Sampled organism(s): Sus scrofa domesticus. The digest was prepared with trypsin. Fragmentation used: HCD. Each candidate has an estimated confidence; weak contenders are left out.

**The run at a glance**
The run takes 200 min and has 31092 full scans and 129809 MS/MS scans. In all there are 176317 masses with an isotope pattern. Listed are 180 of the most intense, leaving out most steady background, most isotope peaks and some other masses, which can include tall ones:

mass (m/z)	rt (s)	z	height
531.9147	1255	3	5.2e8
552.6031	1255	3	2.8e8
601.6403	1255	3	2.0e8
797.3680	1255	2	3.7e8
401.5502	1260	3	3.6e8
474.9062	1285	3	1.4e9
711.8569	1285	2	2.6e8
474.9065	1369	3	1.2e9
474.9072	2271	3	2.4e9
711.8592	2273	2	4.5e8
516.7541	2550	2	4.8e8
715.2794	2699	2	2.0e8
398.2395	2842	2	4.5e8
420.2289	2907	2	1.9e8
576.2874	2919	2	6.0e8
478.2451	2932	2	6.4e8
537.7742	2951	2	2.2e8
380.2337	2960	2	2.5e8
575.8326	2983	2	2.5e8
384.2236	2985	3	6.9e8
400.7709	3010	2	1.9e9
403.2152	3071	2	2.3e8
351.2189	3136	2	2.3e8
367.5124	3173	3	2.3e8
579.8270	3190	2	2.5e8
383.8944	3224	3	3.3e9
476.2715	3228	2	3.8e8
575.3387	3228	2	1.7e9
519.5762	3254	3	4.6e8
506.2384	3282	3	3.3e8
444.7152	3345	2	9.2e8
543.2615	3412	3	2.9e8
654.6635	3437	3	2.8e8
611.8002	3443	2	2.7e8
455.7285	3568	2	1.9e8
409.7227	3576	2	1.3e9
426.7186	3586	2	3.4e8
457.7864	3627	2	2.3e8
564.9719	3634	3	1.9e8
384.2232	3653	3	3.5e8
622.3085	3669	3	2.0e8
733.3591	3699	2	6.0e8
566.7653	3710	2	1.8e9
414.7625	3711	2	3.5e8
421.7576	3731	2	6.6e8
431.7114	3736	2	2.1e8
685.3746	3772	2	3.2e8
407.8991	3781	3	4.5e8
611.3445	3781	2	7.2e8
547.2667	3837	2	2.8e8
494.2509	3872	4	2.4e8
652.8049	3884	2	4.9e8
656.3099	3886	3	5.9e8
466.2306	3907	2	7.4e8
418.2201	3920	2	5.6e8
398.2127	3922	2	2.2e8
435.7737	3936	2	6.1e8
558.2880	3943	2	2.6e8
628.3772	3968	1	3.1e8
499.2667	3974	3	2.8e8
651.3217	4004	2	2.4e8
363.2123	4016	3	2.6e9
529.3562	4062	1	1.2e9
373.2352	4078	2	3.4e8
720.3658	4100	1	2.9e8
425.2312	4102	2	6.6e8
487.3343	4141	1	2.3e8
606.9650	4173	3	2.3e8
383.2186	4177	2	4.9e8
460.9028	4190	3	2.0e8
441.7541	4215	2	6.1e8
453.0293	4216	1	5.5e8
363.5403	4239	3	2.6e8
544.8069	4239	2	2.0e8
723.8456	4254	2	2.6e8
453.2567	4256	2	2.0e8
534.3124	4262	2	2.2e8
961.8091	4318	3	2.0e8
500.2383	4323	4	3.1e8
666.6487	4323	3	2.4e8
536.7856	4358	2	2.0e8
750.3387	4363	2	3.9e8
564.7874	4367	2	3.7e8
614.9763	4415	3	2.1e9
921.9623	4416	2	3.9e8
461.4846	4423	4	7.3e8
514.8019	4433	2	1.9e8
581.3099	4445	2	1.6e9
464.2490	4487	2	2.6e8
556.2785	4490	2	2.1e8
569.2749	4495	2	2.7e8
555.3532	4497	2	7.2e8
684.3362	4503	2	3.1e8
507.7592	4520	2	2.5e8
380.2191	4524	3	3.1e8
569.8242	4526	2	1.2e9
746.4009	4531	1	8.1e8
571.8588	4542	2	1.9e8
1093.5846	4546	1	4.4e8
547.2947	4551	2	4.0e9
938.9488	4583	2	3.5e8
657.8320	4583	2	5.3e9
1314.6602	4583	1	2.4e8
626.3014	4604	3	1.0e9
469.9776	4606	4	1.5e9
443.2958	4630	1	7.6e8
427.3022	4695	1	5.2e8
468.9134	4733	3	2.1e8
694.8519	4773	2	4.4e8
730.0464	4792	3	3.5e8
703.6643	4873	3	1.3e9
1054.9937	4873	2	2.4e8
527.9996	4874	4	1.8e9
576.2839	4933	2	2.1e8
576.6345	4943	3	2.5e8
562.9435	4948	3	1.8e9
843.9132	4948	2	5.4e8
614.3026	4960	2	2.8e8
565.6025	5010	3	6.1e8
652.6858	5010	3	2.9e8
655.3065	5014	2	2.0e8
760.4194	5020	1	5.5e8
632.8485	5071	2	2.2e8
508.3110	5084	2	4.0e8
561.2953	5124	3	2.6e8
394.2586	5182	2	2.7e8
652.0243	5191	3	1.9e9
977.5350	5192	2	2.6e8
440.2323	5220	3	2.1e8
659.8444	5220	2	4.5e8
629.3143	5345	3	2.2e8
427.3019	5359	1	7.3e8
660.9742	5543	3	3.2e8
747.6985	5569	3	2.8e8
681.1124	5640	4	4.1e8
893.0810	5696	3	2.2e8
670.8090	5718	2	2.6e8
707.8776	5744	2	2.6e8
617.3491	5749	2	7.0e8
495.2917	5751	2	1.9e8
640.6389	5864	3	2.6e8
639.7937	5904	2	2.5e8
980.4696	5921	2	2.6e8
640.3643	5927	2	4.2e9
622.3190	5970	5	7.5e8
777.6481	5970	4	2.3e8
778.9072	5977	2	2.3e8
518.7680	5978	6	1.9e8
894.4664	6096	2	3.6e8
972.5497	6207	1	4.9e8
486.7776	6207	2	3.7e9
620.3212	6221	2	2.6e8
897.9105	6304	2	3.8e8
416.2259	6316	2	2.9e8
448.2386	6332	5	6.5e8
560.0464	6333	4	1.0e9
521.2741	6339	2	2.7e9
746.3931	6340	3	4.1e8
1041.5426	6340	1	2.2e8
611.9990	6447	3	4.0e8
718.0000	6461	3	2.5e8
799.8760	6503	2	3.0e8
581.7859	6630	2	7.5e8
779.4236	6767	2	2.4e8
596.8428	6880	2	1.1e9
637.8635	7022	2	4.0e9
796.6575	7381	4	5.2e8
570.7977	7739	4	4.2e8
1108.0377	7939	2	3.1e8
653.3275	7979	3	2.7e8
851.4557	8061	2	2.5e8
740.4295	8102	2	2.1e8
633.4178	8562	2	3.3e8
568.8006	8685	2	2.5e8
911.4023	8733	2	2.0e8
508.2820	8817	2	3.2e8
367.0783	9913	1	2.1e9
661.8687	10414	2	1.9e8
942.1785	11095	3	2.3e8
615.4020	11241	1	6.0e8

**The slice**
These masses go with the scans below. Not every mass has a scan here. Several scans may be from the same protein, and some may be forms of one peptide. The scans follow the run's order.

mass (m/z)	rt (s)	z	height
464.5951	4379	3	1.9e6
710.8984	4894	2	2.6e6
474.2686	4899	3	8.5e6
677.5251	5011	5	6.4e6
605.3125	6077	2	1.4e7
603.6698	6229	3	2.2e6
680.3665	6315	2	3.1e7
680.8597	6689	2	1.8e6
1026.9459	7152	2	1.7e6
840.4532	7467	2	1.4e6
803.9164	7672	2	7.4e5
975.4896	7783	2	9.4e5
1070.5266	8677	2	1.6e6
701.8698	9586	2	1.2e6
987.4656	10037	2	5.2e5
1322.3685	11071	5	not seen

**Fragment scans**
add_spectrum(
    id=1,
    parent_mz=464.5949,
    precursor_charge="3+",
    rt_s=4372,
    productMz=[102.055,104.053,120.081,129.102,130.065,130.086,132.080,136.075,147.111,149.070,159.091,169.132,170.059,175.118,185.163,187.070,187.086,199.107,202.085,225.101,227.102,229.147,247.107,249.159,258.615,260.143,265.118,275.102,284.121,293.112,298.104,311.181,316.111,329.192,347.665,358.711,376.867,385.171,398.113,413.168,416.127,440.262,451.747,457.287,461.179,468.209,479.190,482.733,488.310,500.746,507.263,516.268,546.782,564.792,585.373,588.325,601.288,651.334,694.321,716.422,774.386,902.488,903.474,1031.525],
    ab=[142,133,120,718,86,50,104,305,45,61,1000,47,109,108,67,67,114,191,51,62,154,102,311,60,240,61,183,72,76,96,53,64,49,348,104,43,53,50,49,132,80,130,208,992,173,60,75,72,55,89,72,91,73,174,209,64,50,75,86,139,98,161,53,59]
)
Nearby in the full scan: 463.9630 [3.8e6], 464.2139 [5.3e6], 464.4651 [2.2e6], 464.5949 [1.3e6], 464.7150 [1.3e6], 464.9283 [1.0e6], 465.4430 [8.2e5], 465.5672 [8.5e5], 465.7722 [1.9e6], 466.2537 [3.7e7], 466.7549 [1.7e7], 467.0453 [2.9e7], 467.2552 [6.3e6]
Likeliest peptide: GHDRLDLPVTIR
Probability: 0.90
Not ruled out: n/a
Protein: Rho guanine nucleotide exchange factor 2 (ARHGEF2, B2DCZ9)
Ion assignments:
585.373 y5
175.118 y1
347.665 b6++
694.321 b6
488.310 y4
Likely interfering peptide: EYWMDPEGEMKPGRK, 4+, precursor 463.96. Ions: y1 147.111, b2 293.112, y4 457.287, b3 479.190, y6 716.422, y8 902.488, y9 1031.525

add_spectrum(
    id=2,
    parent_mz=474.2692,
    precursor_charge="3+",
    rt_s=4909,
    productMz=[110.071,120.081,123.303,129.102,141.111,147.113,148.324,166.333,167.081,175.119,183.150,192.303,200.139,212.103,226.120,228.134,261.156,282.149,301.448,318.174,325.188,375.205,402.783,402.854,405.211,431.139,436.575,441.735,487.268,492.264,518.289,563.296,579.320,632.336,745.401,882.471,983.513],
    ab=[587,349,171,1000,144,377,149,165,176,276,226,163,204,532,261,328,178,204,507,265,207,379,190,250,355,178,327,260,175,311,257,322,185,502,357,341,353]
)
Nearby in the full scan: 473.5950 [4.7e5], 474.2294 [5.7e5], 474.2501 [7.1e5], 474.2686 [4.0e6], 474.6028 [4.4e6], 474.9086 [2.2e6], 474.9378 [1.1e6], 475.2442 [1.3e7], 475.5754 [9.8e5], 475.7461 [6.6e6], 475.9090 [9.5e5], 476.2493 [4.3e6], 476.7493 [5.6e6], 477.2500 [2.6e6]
Likeliest peptide: LPNLTHLNLSGNK
Probability: 0.99
Not ruled out: n/a
Protein: Acidic leucine-rich nuclear phosphoprotein 32 family member (A0A8D0T8X4)
Ion assignments:
129.102 y1-H2O
110.071 imm(H)
632.336 y6
147.113 y1
745.401 y7
405.211 y4
983.513 y9
882.471 y8
492.264 y9++
318.174 y3
441.735 y8++
518.289 y5
183.150 a2
325.188 b3
261.156 y2

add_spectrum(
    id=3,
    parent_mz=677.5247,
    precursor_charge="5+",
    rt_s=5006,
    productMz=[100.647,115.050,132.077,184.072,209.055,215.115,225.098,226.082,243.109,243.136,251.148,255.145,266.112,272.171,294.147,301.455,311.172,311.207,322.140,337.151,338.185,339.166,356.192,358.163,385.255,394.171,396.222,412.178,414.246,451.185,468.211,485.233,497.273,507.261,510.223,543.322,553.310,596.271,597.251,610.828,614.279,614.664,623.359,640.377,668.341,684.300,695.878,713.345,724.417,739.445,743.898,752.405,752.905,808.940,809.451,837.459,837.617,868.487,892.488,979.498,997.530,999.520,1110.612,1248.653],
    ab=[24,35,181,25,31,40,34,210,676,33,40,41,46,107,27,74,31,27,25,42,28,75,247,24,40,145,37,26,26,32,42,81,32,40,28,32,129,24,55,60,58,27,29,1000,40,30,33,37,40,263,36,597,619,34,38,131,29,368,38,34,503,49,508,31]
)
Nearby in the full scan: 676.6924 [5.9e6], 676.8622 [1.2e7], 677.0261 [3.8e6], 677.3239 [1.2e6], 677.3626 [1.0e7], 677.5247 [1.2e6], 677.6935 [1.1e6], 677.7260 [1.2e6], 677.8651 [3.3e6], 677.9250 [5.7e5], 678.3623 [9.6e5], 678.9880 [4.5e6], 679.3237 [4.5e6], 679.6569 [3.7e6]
Likeliest peptide: NQEIPHKGAFC[+57.0215]DLVWSDPEDVDTWAISPR selected as M+1
Probability: 0.30
Not ruled out: NQIEPHKGAFC[+57.0215]DLVWSDPEDVDTWAISPR selected as M+1 - 0.20
The peaks leave doubt about the order of one residue pair.
Protein: Serine/threonine-protein phosphatase (PPP6C, F2Z5N6), if the peptide is right
Ion assignments for the leading candidate:
243.109 b2
226.082 b2-NH3
272.171 y2
485.233 b4
468.211 b4-NH3
255.145 y2-NH3
215.115 a2
225.098 b2-H2O
543.322 y5

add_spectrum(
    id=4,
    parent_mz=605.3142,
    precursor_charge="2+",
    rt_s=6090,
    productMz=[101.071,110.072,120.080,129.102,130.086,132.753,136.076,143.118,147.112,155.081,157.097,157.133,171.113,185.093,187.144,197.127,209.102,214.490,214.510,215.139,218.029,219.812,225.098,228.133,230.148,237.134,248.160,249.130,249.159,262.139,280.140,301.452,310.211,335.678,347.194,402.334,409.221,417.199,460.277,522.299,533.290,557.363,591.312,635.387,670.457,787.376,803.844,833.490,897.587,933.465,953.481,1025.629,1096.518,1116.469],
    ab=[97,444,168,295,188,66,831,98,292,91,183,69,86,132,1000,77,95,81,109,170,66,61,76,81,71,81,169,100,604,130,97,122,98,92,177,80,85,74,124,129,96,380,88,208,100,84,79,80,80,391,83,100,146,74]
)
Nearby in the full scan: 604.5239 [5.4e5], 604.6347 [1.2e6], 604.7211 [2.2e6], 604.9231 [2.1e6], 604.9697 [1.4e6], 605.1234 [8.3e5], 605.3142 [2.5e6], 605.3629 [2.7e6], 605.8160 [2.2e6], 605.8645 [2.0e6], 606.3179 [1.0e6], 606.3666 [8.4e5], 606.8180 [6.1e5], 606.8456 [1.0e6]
Likeliest peptide: IYGGLDMLAEK
Probability: 0.99
Not ruled out: n/a
Protein: Acidic leucine-rich nuclear phosphoprotein 32 family member (A0A8D0T8X4)
Ion assignments:
136.076 imm(Y)
249.159 a2
933.465 y9
129.102 y1-H2O
147.112 y1
130.086 y1-NH3
347.194 y3
1096.518 y10
460.277 y4
591.312 y5
228.133 internal GGL

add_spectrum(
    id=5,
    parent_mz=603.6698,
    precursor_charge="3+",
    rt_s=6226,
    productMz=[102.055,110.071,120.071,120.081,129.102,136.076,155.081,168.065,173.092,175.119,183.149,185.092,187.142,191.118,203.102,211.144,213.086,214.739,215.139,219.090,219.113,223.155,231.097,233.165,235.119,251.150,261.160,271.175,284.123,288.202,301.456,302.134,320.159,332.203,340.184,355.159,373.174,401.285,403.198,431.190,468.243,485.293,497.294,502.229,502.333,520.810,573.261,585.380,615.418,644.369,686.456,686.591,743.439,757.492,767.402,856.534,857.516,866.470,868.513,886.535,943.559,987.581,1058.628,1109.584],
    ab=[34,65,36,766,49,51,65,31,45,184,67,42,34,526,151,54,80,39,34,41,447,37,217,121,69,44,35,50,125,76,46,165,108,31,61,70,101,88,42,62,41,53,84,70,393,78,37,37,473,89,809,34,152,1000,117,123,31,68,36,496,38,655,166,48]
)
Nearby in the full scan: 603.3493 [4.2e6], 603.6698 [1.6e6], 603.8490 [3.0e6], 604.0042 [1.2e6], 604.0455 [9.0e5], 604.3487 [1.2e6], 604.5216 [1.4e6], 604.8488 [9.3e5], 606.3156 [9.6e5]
Likeliest peptide: IFPLEVGSVVGYSGQKK selected as M+1
Probability: 0.45
Not ruled out: n/a
Protein: Prolyl endopeptidase (PREP, P23687), if the peptide is right
Ion assignments:
120.081 imm(F)
233.165 a2
767.402 y7
866.470 y8
136.076 imm(Y)
129.102 y1-H2O
1109.584 y11
261.160 b2
102.055 imm(E)

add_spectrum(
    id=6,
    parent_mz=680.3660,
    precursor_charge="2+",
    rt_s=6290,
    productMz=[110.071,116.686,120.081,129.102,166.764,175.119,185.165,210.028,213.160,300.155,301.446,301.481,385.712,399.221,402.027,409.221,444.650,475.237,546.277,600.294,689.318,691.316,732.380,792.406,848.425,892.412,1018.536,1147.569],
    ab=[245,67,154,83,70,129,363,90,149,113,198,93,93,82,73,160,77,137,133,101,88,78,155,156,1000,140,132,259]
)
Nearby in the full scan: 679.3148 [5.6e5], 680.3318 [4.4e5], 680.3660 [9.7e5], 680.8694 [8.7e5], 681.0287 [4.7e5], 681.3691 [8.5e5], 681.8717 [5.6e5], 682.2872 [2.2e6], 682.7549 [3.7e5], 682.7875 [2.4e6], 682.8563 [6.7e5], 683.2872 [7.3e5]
Likeliest peptide: IVEGLPINDFSR
Probability: 0.99
Not ruled out: n/a
Protein: Malate dehydrogenase, cytoplasmic (MDH1, P11708)
Ion assignments:
848.425 y7
185.165 a2
1147.569 y10
409.221 y3
120.081 imm(F)
213.160 b2
1018.536 y9
175.119 y1
300.155 internal EGL
399.221 b4

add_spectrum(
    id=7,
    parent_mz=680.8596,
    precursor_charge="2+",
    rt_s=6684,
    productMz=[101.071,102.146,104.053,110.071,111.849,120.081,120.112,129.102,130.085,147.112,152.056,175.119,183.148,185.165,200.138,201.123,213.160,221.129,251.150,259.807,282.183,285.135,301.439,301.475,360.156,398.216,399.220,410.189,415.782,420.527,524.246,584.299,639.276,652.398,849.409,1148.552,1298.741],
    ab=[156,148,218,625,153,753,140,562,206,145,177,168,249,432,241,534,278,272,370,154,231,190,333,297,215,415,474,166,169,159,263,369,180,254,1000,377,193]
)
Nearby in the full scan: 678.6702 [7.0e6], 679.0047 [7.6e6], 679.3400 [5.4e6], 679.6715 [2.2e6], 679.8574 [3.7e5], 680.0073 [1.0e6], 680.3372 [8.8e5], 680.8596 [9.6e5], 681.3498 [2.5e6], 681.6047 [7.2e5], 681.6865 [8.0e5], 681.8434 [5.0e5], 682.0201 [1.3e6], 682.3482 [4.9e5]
Relative to scan 6, this peptide measures about 0.99 Da heavier. Shared peaks include scan 6's b2, b4 and y1. Shifted by that mass: scan 6's y7 to 849.409, y10 to 1148.552.
Likeliest peptide: IVEGLPIN[+0.9840]DFSR
Probability: 0.98
Not ruled out: n/a
Protein: Malate dehydrogenase, cytoplasmic (MDH1, P11708)
Ion assignments:
849.409 y7
120.081 imm(F)
399.220 b4
185.165 a2
1148.552 y10
213.160 b2
524.246 y4
639.276 y5
175.119 y1

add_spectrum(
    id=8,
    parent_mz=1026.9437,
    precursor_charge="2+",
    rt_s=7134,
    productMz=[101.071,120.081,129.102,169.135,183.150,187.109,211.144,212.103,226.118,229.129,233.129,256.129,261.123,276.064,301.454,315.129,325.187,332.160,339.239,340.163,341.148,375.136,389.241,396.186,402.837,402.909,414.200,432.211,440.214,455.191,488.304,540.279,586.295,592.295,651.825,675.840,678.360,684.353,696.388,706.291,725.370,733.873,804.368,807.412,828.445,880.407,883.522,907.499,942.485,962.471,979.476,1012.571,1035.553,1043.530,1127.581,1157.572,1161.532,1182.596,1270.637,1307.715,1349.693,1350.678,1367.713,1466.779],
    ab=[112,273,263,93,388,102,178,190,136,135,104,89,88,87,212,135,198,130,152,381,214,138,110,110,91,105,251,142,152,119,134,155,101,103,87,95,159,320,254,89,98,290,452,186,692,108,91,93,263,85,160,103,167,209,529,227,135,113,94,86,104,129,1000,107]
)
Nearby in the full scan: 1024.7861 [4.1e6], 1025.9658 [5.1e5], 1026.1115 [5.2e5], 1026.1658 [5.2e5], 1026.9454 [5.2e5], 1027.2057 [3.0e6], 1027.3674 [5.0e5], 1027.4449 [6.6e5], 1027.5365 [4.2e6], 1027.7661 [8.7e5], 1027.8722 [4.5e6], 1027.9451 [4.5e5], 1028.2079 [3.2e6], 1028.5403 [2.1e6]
Likeliest peptide: VC[+57.0215]DPYAWLEDPDSEQTK
Probability: 0.90
Not ruled out: n/a
Protein: Prolyl endopeptidase (PREP, P23687)
Ion assignments:
804.368 y7
129.102 y1-H2O
375.136 b3
1161.532 y10
101.071 imm(Q)
592.295 y5
706.291 b6

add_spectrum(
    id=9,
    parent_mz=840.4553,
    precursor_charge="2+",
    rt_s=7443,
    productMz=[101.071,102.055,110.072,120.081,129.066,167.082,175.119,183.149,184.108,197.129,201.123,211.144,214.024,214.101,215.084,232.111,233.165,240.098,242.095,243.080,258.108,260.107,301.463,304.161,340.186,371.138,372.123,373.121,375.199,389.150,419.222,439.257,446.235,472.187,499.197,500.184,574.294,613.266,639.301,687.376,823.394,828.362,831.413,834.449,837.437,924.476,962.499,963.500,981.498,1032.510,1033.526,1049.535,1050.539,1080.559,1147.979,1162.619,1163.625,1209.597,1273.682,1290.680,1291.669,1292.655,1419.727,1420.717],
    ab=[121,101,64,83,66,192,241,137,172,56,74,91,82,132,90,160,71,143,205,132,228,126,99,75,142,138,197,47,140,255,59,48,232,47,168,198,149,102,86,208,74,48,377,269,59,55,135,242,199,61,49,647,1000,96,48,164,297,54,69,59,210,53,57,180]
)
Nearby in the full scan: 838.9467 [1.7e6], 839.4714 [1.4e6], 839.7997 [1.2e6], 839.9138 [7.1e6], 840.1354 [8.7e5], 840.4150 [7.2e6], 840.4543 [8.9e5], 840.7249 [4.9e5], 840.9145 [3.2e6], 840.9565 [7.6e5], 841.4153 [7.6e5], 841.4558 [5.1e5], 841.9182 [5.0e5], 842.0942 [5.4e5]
Likeliest peptide: IFPLEVGSVVGYSGQK
Probability: 0.90
Not ruled out: n/a
Protein: Prolyl endopeptidase (PREP, P23687)
Ion assignments:
963.500 y10-H2O
981.498 y10
101.071 imm(Q)
102.055 imm(E)
1080.559 y11
639.301 y6
120.081 imm(F)
233.165 a2
419.222 y4
837.437 y8
1419.727 y14
924.476 y9
1209.597 y12

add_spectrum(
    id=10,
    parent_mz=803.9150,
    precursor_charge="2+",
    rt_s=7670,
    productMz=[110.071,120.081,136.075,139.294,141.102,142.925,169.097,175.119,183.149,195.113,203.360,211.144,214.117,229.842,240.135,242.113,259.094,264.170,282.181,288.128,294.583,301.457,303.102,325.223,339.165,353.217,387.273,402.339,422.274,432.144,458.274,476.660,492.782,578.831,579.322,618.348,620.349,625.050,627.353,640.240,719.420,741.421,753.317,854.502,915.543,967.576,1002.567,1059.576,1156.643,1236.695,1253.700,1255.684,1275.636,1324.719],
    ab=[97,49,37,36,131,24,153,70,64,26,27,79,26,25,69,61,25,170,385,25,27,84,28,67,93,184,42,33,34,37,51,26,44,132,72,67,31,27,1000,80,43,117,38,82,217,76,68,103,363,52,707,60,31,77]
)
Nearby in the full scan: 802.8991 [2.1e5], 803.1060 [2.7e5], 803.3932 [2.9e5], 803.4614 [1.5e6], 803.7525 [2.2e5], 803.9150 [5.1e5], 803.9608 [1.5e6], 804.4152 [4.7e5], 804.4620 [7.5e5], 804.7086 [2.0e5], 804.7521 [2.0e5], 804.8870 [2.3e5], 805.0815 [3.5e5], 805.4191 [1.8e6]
Likeliest peptide: [+42.0106]-MEEAHLLPAADVLR
Probability: 0.99
Not ruled out: n/a
Protein: Sarcoplasmic/endoplasmic reticulum calcium ATPase 3 (ATP2A3, O77696)
Ion assignments:
627.353 y6-NH3
741.421 y7
110.071 imm(H)
854.502 y8
640.240 b5
967.576 y9
175.119 y1
240.135 internal PAA
387.273 y3
753.317 b6
432.144 b3
303.102 b2
Likely interfering peptide: APLAPPGSPVVNALFR, 2+, precursor 803.46. Ions: b2 169.097, b3 282.181, b4 353.217, y5 620.349, y6 719.420, y8 915.543, y9 1002.567, y11 1156.643, y12 1253.700

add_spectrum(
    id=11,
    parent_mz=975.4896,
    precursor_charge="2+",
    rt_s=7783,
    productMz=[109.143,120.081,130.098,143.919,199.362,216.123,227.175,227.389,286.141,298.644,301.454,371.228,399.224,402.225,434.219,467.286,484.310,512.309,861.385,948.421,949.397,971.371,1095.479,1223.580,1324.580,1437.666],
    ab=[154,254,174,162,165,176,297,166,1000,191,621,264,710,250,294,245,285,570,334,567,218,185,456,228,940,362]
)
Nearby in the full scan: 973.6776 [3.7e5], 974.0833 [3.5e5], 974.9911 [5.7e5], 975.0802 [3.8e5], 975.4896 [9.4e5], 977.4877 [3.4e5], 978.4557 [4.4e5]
Likeliest peptide: LGDLLITQFSGPSADQMR selected as M+1
Probability: 0.90
Not ruled out: n/a
Protein: Rho guanine nucleotide exchange factor 2 (ARHGEF2, B2DCZ9)
Ion assignments:
286.141 b3
1324.580 y12
399.224 b4
512.309 b5
948.421 y9
1095.479 y10
1437.666 y13
861.385 y8
227.175 internal LL
434.219 y3
484.310 a5
371.228 a4
120.081 imm(F)

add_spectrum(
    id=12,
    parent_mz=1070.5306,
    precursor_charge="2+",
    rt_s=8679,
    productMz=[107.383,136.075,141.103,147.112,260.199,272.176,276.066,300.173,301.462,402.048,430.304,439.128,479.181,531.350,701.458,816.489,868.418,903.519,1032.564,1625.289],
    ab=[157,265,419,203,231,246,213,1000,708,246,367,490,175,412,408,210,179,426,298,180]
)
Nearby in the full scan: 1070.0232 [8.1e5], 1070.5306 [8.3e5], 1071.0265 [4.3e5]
Likeliest peptide: LWYC[+57.0215]DLQQESN[+0.9840]GITGILK selected as M+1
Probability: 0.90
Not ruled out: n/a
Protein: Prolyl endopeptidase (PREP, P23687)
Ion assignments:
300.173 b2
439.128 internal YC[+57.0215]D
903.519 y9
531.350 y5
701.458 y7
430.304 y4
1032.564 y10
136.075 imm(Y)
272.176 a2
260.199 y2
276.066 internal C[+57.0215]D
816.489 y8
147.112 y1

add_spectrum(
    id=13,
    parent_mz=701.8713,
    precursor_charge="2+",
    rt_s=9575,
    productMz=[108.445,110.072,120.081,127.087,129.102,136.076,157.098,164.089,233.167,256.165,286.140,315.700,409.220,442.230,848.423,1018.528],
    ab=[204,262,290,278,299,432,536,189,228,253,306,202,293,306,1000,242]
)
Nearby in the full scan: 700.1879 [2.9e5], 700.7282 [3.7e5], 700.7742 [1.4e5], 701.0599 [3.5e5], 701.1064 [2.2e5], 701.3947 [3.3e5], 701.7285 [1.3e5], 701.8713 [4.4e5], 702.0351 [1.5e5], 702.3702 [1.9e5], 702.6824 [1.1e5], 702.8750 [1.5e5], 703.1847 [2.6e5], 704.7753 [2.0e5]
Against scan 6, this peptide measures about 43.01 Da heavier. Recurring here: that scan's y3, y7 and y9. Shifted by that mass: that scan's b2 to 256.165, b4 to 442.230.
Likeliest peptide: [+43.0058]-IVEGLPINDFSR
Probability: 0.90
Not ruled out: n/a
Protein: Malate dehydrogenase, cytoplasmic (MDH1, P11708)
Ion assignments:
848.423 y7
157.098 b1
286.140 internal VEG
442.230 b4
129.102 a1
409.220 y3
120.081 imm(F)
256.165 b2
1018.528 y9

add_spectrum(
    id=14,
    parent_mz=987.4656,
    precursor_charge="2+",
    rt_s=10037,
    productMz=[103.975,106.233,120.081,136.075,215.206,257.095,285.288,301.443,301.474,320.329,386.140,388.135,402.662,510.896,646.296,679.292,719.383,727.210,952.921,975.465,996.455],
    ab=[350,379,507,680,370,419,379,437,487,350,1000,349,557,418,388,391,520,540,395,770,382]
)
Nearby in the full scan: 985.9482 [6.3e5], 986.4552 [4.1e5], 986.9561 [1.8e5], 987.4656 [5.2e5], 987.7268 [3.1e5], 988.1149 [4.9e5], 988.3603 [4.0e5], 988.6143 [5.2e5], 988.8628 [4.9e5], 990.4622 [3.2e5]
Likeliest peptide: unknown

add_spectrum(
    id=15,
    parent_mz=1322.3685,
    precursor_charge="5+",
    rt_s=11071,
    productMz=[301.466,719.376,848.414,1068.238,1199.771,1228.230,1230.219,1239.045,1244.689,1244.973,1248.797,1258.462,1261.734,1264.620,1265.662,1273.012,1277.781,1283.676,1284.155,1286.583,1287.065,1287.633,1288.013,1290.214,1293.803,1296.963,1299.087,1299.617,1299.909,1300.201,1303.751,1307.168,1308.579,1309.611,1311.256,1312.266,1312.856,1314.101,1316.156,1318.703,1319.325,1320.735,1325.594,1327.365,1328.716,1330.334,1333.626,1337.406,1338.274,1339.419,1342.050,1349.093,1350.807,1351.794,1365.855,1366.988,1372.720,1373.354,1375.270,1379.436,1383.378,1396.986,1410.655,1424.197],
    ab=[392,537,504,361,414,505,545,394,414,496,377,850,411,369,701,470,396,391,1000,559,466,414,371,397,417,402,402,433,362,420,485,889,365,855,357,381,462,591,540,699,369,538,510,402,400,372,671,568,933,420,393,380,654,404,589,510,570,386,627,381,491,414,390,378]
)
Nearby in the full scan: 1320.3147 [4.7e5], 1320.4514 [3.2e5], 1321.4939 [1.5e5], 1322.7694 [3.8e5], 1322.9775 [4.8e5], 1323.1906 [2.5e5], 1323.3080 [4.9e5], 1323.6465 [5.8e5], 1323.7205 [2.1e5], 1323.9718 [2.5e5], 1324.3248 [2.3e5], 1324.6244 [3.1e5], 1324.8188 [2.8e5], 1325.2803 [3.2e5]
Likeliest peptide: unassigned

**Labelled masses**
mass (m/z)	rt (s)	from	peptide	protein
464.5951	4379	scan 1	GHDRLDLPVTIR	ARHGEF2
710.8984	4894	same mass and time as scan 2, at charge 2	LPNLTHLNLSGNK	Acidic leucine-rich nuclear phosphoprotein 32 family member (A0A8D0T8X4)
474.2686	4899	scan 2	LPNLTHLNLSGNK	Acidic leucine-rich nuclear phosphoprotein 32 family member (A0A8D0T8X4)
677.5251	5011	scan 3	NQEIPHKGAFC[+57.0215]DLVWSDPEDVDTWAISPR selected as M+1 (only a guess)	PPP6C, if the peptide is right
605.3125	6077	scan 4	IYGGLDMLAEK	Acidic leucine-rich nuclear phosphoprotein 32 family member (A0A8D0T8X4)
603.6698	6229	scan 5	IFPLEVGSVVGYSGQKK selected as M+1 (only a guess)	PREP, if the peptide is right
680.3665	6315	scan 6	IVEGLPINDFSR	MDH1
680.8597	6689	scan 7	IVEGLPIN[+0.9840]DFSR	MDH1
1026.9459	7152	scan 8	VC[+57.0215]DPYAWLEDPDSEQTK	PREP
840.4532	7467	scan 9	IFPLEVGSVVGYSGQK	PREP
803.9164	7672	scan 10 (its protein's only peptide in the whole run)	[+42.0106]-MEEAHLLPAADVLR	ATP2A3 (rests on one peptide)
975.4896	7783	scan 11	LGDLLITQFSGPSADQMR selected as M+1	ARHGEF2
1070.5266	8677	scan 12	LWYC[+57.0215]DLQQESN[+0.9840]GITGILK selected as M+1	PREP
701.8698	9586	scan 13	[+43.0058]-IVEGLPINDFSR	MDH1
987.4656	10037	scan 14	unknown	-
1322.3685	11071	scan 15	unknown	-

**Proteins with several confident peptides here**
- Scans 1 and 11: 2 peptides of Rho guanine nucleotide exchange factor 2 (ARHGEF2, B2DCZ9). These scans cover residues 292-309 and 879-890 of its 961 residues.
- Scans 2 and 4: 2 peptides of Acidic leucine-rich nuclear phosphoprotein 32 family member (A0A8D0T8X4). These scans cover residues 76-99 of its 270 residues.
- Scans 8, 9 and 12: 3 peptides of Prolyl endopeptidase (PREP, P23687). These scans cover residues 24-40, 261-278 and 374-389 of its 710 residues. Scan 5 may belong here too.